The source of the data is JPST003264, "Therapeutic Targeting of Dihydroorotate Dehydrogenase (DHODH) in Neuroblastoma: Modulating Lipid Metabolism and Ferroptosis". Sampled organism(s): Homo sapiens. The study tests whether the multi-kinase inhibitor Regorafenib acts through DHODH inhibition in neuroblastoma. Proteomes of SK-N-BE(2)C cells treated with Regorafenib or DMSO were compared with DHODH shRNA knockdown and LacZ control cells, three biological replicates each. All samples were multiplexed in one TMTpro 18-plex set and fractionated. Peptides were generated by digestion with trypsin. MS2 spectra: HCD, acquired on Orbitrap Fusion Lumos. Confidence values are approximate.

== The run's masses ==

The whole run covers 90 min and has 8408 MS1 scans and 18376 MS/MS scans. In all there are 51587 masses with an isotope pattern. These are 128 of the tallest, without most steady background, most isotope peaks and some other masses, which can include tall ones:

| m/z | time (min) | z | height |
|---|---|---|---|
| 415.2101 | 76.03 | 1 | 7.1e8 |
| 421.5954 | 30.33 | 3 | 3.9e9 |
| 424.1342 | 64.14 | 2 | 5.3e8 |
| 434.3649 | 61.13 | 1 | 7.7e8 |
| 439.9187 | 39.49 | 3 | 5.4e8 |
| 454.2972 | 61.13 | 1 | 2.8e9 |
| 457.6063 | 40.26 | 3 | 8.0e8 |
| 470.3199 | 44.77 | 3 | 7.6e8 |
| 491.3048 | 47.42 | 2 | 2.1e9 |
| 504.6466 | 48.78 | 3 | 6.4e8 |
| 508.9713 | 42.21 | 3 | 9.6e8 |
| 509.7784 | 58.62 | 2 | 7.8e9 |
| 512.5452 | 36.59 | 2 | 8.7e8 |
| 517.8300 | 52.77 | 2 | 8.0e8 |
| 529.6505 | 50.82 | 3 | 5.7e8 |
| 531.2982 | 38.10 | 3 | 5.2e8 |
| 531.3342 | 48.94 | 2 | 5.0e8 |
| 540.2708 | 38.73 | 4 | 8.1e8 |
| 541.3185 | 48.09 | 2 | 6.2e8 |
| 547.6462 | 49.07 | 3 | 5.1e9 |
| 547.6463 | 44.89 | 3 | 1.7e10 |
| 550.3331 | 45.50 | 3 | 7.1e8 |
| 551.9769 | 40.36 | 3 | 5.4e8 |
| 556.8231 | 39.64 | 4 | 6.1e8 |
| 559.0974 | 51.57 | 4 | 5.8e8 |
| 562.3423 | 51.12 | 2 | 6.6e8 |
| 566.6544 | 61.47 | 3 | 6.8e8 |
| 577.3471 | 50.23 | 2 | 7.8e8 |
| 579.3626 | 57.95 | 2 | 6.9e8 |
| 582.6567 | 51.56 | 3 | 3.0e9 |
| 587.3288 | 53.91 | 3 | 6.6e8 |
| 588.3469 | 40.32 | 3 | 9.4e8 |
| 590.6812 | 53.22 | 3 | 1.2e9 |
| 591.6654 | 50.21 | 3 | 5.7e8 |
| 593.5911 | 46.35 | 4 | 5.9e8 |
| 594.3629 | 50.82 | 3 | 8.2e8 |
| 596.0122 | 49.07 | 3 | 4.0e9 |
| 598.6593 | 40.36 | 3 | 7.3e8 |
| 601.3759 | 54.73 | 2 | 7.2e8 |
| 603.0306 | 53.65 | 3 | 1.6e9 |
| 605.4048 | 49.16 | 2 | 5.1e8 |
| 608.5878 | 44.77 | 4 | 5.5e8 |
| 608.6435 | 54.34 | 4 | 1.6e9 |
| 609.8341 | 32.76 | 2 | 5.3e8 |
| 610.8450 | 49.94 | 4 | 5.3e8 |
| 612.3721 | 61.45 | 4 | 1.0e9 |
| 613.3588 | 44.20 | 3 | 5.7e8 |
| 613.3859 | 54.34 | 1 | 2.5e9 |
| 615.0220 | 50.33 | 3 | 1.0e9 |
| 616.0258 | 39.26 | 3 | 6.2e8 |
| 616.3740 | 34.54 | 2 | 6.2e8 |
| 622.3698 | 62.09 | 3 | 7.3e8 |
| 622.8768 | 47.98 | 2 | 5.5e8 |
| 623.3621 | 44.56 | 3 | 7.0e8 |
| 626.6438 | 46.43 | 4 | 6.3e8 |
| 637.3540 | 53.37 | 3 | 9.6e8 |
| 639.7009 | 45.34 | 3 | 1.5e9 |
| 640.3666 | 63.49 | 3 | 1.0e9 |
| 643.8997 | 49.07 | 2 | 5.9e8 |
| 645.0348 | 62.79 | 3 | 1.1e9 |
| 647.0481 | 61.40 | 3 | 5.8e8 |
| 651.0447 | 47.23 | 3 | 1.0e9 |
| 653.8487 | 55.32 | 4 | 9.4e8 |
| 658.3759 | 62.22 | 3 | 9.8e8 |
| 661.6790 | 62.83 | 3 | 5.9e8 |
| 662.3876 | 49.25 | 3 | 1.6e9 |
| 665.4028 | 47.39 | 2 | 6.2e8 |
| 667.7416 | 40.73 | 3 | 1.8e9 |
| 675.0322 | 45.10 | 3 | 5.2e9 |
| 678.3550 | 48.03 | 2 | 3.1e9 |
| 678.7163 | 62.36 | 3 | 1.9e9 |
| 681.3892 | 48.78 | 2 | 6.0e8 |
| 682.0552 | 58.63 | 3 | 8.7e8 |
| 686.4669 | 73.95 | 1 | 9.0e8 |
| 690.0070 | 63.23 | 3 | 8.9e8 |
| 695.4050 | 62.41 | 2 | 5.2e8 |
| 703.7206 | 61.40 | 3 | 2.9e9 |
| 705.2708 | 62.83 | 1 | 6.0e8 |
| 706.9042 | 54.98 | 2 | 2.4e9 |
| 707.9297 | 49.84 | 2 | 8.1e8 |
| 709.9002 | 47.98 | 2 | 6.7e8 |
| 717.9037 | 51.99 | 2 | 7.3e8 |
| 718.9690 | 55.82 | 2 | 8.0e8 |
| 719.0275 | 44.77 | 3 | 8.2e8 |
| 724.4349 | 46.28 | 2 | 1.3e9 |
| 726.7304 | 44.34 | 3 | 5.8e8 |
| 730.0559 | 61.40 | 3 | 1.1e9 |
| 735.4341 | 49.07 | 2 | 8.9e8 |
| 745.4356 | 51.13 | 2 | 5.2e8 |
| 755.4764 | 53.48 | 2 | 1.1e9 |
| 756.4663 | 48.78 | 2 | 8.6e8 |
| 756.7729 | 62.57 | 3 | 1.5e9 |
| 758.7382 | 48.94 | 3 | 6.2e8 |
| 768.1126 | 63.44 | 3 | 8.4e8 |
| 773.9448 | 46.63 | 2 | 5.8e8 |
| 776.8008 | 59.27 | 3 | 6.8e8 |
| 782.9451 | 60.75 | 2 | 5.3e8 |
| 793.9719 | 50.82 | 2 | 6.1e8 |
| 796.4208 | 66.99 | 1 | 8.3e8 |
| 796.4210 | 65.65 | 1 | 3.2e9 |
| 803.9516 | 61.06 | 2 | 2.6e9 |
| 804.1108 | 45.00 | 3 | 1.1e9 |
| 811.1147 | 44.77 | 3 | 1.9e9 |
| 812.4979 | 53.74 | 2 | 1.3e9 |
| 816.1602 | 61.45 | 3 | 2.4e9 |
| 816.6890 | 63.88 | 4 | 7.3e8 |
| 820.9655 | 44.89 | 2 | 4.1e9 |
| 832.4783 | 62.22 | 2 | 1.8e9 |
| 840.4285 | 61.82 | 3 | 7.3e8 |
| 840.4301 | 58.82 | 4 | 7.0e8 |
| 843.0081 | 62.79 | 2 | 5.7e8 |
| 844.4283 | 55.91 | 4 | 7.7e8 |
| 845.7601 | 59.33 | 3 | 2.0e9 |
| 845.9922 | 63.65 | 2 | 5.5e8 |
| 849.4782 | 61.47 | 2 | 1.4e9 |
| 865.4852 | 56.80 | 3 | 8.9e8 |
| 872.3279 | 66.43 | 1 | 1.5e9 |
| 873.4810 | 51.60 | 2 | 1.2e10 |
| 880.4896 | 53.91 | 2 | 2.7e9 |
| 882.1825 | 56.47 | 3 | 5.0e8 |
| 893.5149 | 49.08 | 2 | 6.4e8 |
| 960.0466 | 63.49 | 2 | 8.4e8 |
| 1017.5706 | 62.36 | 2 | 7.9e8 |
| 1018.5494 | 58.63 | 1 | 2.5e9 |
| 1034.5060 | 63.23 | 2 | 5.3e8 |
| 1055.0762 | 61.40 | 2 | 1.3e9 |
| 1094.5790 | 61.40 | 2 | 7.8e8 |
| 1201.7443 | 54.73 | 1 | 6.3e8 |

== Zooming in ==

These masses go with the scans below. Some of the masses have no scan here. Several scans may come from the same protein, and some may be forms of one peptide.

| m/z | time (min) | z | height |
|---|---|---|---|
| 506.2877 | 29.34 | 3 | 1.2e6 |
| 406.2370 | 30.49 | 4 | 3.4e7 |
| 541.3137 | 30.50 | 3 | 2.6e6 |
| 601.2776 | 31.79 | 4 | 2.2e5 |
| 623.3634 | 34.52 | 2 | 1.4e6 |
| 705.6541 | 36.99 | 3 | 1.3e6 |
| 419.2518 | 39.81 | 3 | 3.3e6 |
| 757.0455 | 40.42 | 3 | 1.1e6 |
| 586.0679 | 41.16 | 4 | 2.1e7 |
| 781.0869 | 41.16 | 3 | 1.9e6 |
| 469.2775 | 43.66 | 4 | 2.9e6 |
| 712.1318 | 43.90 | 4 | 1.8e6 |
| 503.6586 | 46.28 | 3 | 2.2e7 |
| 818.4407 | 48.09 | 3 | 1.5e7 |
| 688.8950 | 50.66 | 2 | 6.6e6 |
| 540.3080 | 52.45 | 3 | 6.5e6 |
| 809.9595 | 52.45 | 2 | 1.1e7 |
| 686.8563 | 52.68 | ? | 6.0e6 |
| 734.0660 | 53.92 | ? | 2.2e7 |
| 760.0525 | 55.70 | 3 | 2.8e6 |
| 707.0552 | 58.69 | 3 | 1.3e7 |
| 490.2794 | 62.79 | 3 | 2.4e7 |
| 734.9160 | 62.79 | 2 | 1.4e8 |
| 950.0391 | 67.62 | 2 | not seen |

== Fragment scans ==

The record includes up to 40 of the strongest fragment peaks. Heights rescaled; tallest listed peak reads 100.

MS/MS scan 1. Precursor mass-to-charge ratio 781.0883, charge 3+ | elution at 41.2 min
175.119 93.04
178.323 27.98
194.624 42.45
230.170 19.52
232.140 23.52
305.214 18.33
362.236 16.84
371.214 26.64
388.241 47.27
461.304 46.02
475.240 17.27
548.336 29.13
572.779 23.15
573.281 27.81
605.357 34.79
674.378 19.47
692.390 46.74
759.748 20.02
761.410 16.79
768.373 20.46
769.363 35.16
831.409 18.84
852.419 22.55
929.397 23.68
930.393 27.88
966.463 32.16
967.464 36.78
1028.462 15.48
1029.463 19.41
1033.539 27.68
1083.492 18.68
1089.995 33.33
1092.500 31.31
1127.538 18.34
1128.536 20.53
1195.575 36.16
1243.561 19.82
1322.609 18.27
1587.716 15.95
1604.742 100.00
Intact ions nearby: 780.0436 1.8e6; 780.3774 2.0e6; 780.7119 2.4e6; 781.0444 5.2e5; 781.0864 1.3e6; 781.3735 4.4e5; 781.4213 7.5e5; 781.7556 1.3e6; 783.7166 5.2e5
Rank 1: (+304.21)-K(+304.21)PGQSFQEQVEHYR
ID confidence: 90%
Could also be: none
Peak assignments: 175.119 y_1, 475.240 y_3, 831.409 y_6, 1322.609 y_10, 1604.742 y_13, 1587.716 y_13-17, 305.214 intact tag
Likely also present: (+304.21)-GVSGSC(+57.02)NIDVVC(+57.02)PEGDGRR, charge 3, m/z 780.04; its peaks: 388.241 y_3, 461.304 b_2, 548.336 b_3, 605.357 b_4, 692.390 b_5, 852.419 b_6, 966.463 b_7

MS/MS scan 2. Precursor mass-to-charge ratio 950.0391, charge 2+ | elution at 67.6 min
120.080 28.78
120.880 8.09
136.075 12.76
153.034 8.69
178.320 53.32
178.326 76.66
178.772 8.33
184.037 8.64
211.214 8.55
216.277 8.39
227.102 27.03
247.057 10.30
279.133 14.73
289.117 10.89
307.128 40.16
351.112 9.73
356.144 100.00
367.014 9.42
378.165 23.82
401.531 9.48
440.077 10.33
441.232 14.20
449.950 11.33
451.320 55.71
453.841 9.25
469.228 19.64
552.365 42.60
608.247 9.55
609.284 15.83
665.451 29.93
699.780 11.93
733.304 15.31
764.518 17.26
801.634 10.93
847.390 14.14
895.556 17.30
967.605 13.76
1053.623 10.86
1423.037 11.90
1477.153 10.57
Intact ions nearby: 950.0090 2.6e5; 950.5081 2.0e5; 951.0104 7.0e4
Rank 1: no confident match

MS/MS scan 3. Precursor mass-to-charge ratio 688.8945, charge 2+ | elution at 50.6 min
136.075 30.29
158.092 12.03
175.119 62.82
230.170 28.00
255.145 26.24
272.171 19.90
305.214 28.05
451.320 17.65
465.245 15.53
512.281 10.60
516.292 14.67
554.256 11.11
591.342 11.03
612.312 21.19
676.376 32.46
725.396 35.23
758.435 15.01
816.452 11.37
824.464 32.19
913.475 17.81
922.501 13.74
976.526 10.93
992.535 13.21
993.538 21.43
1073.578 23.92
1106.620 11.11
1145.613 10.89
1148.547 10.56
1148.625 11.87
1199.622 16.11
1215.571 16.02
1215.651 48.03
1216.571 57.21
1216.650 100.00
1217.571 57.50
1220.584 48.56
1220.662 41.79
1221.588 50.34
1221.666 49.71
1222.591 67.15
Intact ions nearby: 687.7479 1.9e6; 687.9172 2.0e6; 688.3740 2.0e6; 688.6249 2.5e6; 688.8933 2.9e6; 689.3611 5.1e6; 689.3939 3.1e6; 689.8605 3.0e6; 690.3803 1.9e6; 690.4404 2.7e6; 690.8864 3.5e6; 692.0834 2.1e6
Rank 1: (+304.21)-PGLEGYALPR
ID confidence: 99%
Could also be: none
Peak assignments: 175.119 y_1, 272.171 y_2, 676.376 y_6, 758.435 b_5, 992.535 b_7, 158.092 y_1-17, 255.145 y_2-17, 136.075 imm Y, 305.214 intact tag

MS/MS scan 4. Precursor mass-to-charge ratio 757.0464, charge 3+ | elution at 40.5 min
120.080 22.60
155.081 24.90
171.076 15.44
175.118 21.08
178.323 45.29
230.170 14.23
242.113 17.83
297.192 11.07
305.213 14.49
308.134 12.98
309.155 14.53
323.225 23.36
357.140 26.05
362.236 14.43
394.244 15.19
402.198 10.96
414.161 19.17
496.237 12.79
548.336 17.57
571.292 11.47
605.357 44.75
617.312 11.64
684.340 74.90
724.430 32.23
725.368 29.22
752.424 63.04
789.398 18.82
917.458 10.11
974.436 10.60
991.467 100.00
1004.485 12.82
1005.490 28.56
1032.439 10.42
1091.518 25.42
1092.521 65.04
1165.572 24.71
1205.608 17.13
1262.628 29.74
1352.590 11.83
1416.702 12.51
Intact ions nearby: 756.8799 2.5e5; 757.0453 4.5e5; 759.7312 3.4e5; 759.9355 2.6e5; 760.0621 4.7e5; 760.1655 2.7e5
Rank 1: (+304.21)-GVSGFP(+15.99)GADGIP(+15.99)GHP(+15.99)GQGGPR
ID confidence: 35%
Could also be: none
Peak assignments: 175.118 y_1, 571.292 y_6, 684.340 y_7, 991.467 y_10, 496.237 y_10^2, 362.236 b_1, 548.336 b_3, 605.357 b_4, 752.424 b_5, 1165.572 b_10, 974.436 y_10-17, 724.430 a_5, 155.081 internal GP, 171.076 internal P(+15.99)G, 242.113 internal P(+15.99)GA, 308.134 internal P(+15.99)GH, 357.140 internal P(+15.99)GAD, 414.161 internal P(+15.99)GADG, 120.080 imm F, 305.213 intact tag

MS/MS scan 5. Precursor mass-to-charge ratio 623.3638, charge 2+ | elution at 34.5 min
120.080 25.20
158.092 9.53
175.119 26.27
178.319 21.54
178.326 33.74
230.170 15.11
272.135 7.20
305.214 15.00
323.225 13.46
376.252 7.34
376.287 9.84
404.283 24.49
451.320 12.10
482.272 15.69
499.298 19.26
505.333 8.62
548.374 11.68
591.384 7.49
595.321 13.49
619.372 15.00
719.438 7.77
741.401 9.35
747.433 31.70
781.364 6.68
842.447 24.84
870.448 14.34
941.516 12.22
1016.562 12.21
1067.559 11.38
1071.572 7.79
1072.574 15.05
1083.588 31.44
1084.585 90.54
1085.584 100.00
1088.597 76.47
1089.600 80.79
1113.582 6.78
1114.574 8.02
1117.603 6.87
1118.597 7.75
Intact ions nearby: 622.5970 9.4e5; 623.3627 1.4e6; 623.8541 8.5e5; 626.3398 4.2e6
Rank 1: (+304.21)-VTNQPIGGR
ID confidence: 99%
Could also be: none
Peak assignments: 175.119 y_1, 499.298 y_5, 741.401 y_7, 842.447 y_8, 404.283 b_1, 505.333 b_2, 619.372 b_3, 747.433 b_4, 158.092 y_1-17, 272.135 y_3-17, 482.272 y_5-17, 376.287 a_1, 591.384 a_3, 719.438 a_4, 305.214 intact tag

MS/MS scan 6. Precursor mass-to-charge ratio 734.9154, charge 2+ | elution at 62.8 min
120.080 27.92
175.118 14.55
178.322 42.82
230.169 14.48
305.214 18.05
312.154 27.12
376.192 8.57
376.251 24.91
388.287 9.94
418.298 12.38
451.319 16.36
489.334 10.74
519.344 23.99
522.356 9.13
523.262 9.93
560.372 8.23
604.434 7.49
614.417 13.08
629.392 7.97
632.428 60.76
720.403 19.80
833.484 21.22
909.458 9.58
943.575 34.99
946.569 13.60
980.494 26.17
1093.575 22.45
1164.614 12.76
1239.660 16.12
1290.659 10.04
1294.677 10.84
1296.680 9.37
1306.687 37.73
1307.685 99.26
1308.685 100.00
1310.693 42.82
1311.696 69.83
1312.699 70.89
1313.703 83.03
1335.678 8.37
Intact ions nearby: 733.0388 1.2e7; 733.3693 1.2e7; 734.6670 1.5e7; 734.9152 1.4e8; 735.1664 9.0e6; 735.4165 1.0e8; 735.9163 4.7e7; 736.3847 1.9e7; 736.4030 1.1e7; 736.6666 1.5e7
Rank 1: (+304.21)-AIAC(+57.02)LLFGGSR
ID confidence: 99%
Could also be: none
Peak assignments: 175.118 y_1, 376.192 y_4, 523.262 y_5, 909.458 y_8, 980.494 y_9, 1093.575 y_10, 376.251 b_1, 489.334 b_2, 560.372 b_3, 720.403 b_4, 833.484 b_5, 946.569 b_6, 120.080 imm F, 305.214 intact tag

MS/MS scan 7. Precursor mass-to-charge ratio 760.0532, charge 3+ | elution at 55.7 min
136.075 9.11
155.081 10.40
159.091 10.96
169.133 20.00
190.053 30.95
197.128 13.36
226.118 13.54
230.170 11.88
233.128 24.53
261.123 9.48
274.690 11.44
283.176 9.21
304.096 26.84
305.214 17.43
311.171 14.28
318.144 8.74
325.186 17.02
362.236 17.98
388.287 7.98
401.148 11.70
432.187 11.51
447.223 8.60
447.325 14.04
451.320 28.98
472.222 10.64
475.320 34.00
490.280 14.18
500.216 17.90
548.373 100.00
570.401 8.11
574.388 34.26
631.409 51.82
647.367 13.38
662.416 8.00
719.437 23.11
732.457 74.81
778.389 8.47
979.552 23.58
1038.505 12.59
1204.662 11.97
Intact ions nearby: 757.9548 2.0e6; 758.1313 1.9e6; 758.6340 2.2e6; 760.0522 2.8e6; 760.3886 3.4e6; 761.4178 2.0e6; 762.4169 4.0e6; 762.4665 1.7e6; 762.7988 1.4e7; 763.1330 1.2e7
Rank 1: (+42.01)-M(+15.99)NPVYSPVQPGAPYGNPK(+304.21)
ID confidence: 99%
Could also be: none
Peak assignments: 451.320 y_1, 548.373 y_2, 274.690 y_2^2, 662.416 y_3, 719.437 y_4, 979.552 y_6, 490.280 y_6^2, 1204.662 y_9, 190.053 b_1, 304.096 b_2, 401.148 b_3, 500.216 b_4, 472.222 a_4, 226.118 internal PGA, 311.171 internal NPV, 318.144 internal PYG, 325.186 internal PVQ, 432.187 internal PYGN, 447.223 internal PVYS, 136.075 imm Y, 305.214 intact tag

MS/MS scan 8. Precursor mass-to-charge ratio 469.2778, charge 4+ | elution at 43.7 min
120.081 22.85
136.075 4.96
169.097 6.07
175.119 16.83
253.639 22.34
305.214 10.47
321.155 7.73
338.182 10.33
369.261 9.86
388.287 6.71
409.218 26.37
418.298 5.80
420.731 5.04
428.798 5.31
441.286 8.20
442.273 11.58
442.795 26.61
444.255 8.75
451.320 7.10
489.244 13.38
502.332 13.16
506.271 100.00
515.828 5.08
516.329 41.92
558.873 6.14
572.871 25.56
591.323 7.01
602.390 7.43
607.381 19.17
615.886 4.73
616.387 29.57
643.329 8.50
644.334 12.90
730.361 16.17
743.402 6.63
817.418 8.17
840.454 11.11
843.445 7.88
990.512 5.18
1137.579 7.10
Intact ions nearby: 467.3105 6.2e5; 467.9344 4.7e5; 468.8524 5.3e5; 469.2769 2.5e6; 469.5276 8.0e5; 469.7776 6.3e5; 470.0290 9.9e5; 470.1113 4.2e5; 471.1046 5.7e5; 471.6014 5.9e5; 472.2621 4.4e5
Rank 1: (+304.21)-K(+304.21)FFLSHPAYR
ID confidence: 99%
Could also be: none
Peak assignments: 175.119 y_1, 338.182 y_2, 409.218 y_3, 506.271 y_4, 253.639 y_4^2, 643.329 y_5, 730.361 y_6, 843.445 y_7, 990.512 y_8, 1137.579 y_9, 369.261 b_1^2, 442.795 b_2^2, 516.329 b_3^2, 572.871 b_4^2, 616.387 b_5^2, 321.155 y_2-17, 489.244 y_4-17, 607.381 b_5-18^2, 169.097 internal PA, 120.081 imm F, 136.075 imm Y, 305.214 intact tag

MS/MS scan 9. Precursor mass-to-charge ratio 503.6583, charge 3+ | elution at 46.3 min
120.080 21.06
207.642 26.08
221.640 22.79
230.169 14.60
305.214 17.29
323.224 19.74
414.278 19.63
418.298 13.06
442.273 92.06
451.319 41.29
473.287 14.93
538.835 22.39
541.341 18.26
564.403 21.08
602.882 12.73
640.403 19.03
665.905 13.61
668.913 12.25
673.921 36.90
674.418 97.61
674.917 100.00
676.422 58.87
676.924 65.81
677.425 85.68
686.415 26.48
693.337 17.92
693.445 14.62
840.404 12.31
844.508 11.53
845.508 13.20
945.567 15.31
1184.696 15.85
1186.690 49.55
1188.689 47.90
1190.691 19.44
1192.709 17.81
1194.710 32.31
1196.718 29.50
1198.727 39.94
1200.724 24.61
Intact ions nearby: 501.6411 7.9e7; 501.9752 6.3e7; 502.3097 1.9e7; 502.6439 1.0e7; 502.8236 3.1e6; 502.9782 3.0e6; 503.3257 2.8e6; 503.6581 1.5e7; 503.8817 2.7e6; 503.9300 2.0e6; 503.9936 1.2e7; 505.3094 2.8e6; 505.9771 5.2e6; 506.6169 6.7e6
Rank 1: (+304.21)-LREIELK(+304.21)
ID confidence: 60%
Could also be: (+304.21)-IREIELK(+304.21), probability 30%
Mass alone cannot separate the I and L versions.
Peak assignments (top candidate): 451.319 y_1, 564.403 y_2, 693.445 y_3, 418.298 b_1, 945.567 b_5, 473.287 b_5^2, 676.422 y_3-17, 686.415 b_3-17, 305.214 intact tag

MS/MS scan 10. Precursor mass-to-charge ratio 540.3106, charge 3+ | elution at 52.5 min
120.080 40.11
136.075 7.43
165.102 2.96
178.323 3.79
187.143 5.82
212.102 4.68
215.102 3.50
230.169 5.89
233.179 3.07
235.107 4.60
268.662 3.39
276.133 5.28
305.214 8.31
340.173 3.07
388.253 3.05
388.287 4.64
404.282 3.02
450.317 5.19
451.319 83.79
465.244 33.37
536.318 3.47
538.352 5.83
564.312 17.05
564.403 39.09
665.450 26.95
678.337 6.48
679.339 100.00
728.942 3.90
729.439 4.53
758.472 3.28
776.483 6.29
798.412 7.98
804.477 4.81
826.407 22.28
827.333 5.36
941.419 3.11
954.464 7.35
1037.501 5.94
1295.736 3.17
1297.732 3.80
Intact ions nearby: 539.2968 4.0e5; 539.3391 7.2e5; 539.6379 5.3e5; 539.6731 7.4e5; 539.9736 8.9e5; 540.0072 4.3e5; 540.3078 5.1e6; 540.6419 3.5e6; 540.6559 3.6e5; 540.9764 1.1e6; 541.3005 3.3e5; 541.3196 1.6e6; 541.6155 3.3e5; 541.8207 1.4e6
Rank 1: (+304.21)-C(+57.02)VDFQTLK(+304.21)
ID confidence: 90%
Could also be: none
Peak assignments: 451.319 y_1, 564.403 y_2, 665.450 y_3, 465.244 b_1, 564.312 b_2, 679.339 b_3, 826.407 b_4, 954.464 b_5, 776.483 y_4-17, 388.253 y_4-18^2, 1037.501 b_6-18, 536.318 a_2, 798.412 a_4, 215.102 internal VD, 276.133 internal FQ, 120.080 imm F, 305.214 intact tag

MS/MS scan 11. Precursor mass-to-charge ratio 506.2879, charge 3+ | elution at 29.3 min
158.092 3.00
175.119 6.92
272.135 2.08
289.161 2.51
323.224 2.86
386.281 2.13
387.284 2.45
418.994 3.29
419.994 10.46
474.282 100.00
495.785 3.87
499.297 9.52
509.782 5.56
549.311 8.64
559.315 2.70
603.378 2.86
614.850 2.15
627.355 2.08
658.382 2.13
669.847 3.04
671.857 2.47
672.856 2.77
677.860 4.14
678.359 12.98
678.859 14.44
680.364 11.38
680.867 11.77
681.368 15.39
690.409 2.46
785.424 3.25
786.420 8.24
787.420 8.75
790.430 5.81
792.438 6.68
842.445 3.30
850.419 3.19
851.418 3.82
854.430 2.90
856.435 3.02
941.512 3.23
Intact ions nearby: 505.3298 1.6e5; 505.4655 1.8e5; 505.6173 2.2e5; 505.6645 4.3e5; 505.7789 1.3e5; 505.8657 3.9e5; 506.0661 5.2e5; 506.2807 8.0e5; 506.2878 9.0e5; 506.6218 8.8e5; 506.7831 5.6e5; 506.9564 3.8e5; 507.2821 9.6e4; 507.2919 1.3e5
Against scan 5, the neutral mass is about 271.13 Da heavier. Shared peaks include that scan's y_1, y_5 and y_8.
Rank 1: (+304.21)-DRVTNQPIGGR
ID confidence: 99%
Could also be: none
Peak assignments: 175.119 y_1, 289.161 y_3, 499.297 y_5, 627.355 y_6, 842.445 y_8, 941.512 y_9, 549.311 y_10^2, 509.782 b_6^2, 614.850 b_8^2, 158.092 y_1-17, 272.135 y_3-17, 559.315 b_2-17, 658.382 b_3-17

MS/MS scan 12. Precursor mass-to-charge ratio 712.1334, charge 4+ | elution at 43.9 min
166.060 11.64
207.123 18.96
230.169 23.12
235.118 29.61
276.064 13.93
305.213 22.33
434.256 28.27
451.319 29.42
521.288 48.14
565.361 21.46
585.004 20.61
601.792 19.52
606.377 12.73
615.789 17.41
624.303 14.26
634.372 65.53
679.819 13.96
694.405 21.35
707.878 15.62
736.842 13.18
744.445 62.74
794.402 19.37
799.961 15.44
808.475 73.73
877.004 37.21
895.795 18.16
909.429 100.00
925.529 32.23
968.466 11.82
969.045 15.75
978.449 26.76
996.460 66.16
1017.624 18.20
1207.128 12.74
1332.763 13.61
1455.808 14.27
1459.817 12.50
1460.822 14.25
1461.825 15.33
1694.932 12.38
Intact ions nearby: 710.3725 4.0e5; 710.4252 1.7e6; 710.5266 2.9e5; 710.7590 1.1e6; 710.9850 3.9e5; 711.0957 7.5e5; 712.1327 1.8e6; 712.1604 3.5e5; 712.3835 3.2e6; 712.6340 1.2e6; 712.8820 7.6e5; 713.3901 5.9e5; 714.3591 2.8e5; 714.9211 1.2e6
Rank 1: (+304.21)-ESLC(+57.02)DSPHQNLSRPLLENK(+304.21)
ID confidence: 99%
Could also be: none
Peak assignments: 451.319 y_1, 565.361 y_2, 694.405 y_3, 1017.624 y_6, 744.445 y_10^2, 808.475 y_11^2, 877.004 y_12^2, 585.004 y_12^3, 925.529 y_13^2, 969.045 y_14^2, 434.256 b_1, 521.288 b_2, 634.372 b_3, 794.402 b_4, 909.429 b_5, 996.460 b_6, 615.789 b_8^2, 679.819 b_9^2, 736.842 b_10^2, 799.961 y_11-17^2, 978.449 b_6-18, 606.377 a_3, 968.466 a_6, 707.878 parent-17^4, 207.123 internal PH-28, 235.118 internal PH, 276.064 internal C(+57.02)D, 305.213 intact tag

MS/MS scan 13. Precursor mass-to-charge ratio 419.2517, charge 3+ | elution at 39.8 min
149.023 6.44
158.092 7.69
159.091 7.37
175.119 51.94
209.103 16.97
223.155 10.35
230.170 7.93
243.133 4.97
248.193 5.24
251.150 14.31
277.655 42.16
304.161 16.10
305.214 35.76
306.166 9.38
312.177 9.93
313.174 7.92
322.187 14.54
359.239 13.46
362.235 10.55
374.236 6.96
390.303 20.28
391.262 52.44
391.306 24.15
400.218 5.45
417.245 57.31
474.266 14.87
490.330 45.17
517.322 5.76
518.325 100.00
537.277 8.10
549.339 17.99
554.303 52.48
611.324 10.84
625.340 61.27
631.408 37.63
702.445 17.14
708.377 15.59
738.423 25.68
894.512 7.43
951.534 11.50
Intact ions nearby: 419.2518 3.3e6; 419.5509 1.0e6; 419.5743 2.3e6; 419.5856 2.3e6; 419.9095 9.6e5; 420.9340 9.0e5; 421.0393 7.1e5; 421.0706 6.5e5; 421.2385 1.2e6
Rank 1: (+304.21)-GGVLAHLER
ID confidence: 99%
Could also be: none
Peak assignments: 175.119 y_1, 304.161 y_2, 417.245 y_3, 554.303 y_4, 277.655 y_4^2, 625.340 y_5, 313.174 y_5^2, 738.423 y_6, 894.512 y_8, 362.235 b_1, 518.325 b_3, 631.408 b_4, 702.445 b_5, 158.092 y_1-17, 400.218 y_3-17, 537.277 y_4-17, 391.262 a_2, 490.330 a_3, 209.103 internal AH, 223.155 internal HL-28, 243.133 internal LE, 251.150 internal HL, 322.187 internal LAH, 305.214 intact tag

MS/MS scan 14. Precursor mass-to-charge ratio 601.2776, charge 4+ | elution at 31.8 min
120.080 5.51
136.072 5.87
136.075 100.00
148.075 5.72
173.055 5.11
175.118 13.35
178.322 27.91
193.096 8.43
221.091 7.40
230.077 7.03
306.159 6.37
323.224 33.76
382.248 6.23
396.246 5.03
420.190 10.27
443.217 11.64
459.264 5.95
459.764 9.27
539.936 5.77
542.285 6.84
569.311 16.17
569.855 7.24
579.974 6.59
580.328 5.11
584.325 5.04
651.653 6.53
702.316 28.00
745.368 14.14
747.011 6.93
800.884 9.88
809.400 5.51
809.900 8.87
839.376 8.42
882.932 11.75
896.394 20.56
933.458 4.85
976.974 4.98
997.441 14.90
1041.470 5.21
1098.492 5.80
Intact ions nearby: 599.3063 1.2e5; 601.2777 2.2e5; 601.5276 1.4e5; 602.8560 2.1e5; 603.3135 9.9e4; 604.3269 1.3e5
Rank 1: (+304.21)-YGDGGSTFQSTTGHC(+57.02)VHMR
ID confidence: 99%
Could also be: none
Peak assignments: 175.118 y_1, 306.159 y_2, 443.217 y_3, 542.285 y_4, 702.316 y_5, 839.376 y_6, 420.190 y_6^2, 896.394 y_7, 997.441 y_8, 1098.492 y_9, 173.055 internal GD, 230.077 internal GDG, 120.080 imm F, 136.075 imm Y

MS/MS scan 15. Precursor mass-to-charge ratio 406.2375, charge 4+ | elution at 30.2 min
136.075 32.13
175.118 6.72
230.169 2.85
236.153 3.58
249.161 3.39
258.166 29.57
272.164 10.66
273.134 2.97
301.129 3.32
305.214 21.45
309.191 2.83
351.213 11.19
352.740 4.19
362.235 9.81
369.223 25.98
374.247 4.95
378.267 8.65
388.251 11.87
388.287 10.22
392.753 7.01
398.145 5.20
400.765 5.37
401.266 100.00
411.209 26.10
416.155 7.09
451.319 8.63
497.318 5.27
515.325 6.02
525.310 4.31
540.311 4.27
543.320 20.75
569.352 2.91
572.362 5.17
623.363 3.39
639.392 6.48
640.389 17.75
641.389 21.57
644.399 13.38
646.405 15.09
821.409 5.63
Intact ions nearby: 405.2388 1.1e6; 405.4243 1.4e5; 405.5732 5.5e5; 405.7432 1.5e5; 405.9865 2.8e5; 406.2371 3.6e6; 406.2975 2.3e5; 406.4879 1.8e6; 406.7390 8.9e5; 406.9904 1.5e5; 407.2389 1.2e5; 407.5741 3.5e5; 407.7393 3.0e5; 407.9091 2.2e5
Rank 1: (+304.21)-THYDPPRK(+304.21)
ID confidence: 99%
Could also be: none
Peak assignments: 451.319 y_1, 352.740 y_3^2, 401.266 y_4^2, 540.311 y_6^2, 543.320 b_2, 272.164 b_2^2, 821.409 b_4, 411.209 b_4^2, 392.753 y_4-17^2, 525.310 b_2-18, 378.267 a_1, 515.325 a_2, 273.134 internal HY-28, 301.129 internal HY, 351.213 internal PPR, 416.155 internal HYD, 136.075 imm Y, 305.214 intact tag

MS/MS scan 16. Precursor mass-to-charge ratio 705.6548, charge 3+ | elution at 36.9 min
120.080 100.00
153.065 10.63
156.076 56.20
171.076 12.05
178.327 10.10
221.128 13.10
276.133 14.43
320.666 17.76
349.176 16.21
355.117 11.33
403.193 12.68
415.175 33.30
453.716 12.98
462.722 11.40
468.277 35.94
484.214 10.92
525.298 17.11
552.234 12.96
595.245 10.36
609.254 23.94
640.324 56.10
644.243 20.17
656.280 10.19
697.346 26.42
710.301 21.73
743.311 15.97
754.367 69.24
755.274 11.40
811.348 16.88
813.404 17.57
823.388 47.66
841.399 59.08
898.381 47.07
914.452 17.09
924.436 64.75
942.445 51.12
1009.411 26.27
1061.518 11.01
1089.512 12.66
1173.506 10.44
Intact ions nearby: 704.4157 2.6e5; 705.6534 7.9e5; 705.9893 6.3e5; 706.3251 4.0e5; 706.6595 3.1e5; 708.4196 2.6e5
Compared with scan 14, the neutral mass is about 287.14 Da lighter. Moved by the same mass: that scan's y_3 to 156.076 (y_1 here), y_5 to 415.175 (y_3 here), y_6 to 552.234 (y_4 here), y_7 to 609.254 (y_5 here), y_8 to 710.301 (y_6 here).
Rank 1: (+304.21)-YGDGGSTFQSTTGHC(+57.02)VH
ID confidence: 99%
Could also be: none
Peak assignments: 156.076 y_1, 415.175 y_3, 552.234 y_4, 609.254 y_5, 710.301 y_6, 811.348 y_7, 898.381 y_8, 1173.506 y_10, 468.277 b_1, 525.298 b_2, 640.324 b_3, 697.346 b_4, 754.367 b_5, 841.399 b_6, 942.445 b_7, 1089.512 b_8, 1009.411 y_9-17, 823.388 b_6-18, 924.436 b_7-18, 813.404 a_6, 914.452 a_7, 1061.518 a_8, 276.133 internal FQ, 355.117 internal GHC(+57.02), 120.080 imm F

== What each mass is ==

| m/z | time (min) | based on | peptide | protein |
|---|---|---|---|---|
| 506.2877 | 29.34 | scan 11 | (+304.21)-DRVTNQPIGGR | POLR1B |
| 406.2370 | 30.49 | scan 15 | (+304.21)-THYDPPRK(+304.21) | HNRNPH1 (or a close relative) |
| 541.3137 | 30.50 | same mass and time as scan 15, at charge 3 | (+304.21)-THYDPPRK(+304.21) | HNRNPH1 (or a close relative) |
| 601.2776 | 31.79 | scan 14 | (+304.21)-YGDGGSTFQSTTGHC(+57.02)VHMR | HNRNPH1 |
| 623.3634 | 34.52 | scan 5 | (+304.21)-VTNQPIGGR | POLR1B |
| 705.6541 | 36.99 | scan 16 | (+304.21)-YGDGGSTFQSTTGHC(+57.02)VH | HNRNPH1 |
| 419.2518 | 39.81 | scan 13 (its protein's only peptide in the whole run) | (+304.21)-GGVLAHLER | CENPO (rests on one peptide) |
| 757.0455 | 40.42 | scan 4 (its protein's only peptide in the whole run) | (+304.21)-GVSGFP(+15.99)GADGIP(+15.99)GHP(+15.99)GQGGPR (only a guess) | COL4A2, if the peptide is right (rests on one peptide) |
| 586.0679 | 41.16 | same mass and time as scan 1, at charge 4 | (+304.21)-K(+304.21)PGQSFQEQVEHYR | U2SURP |
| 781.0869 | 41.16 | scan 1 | (+304.21)-K(+304.21)PGQSFQEQVEHYR | U2SURP |
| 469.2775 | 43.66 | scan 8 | (+304.21)-K(+304.21)FFLSHPAYR | DNM2 (or a close relative) |
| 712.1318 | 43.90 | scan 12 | (+304.21)-ESLC(+57.02)DSPHQNLSRPLLENK(+304.21) | U2SURP |
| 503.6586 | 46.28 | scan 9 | (+304.21)-LREIELK(+304.21) (I or L uncertain) | U2SURP (or a close relative) |
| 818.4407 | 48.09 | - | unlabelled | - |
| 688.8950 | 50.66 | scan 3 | (+304.21)-PGLEGYALPR | MCM5 |
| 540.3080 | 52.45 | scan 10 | (+304.21)-C(+57.02)VDFQTLK(+304.21) | MCM5 |
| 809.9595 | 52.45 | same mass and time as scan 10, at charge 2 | (+304.21)-C(+57.02)VDFQTLK(+304.21) | MCM5 |
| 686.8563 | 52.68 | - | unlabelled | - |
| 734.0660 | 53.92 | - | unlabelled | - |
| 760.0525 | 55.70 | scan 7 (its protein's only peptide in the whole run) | (+42.01)-M(+15.99)NPVYSPVQPGAPYGNPK(+304.21) | FAM168A (rests on one peptide) |
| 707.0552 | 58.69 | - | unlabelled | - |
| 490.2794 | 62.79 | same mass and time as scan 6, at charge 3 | (+304.21)-AIAC(+57.02)LLFGGSR | MCM5 |
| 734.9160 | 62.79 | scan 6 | (+304.21)-AIAC(+57.02)LLFGGSR | MCM5 |
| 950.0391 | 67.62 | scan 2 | unlabelled | - |

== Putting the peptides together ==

- Scans 1, 9 and 12: 3 peptides of U2 snRNP-associated SURP motif-containing protein (U2SURP, O15042). These scans cover residues 62-80, 844-850 and 866-879 of its 1029 residues. 1 of the peptides could also come from a close relative.
- Scans 3, 6 and 10: 3 peptides of DNA replication licensing factor MCM5 (MCM5, P33992). These scans cover residues 186-195, 221-228 and 352-362 of its 734 residues.
- Scans 5 and 11: 2 peptides of DNA-directed RNA polymerase I subunit RPA2 (POLR1B, Q9H9Y6). These scans cover residues 1019-1029 of its 1135 residues.
- Scans 14, 15 and 16: 3 peptides of Heterogeneous nuclear ribonucleoprotein H (HNRNPH1, P31943). These scans cover residues 193-200 and 276-294 of its 449 residues. 1 of the peptides could also come from a close relative.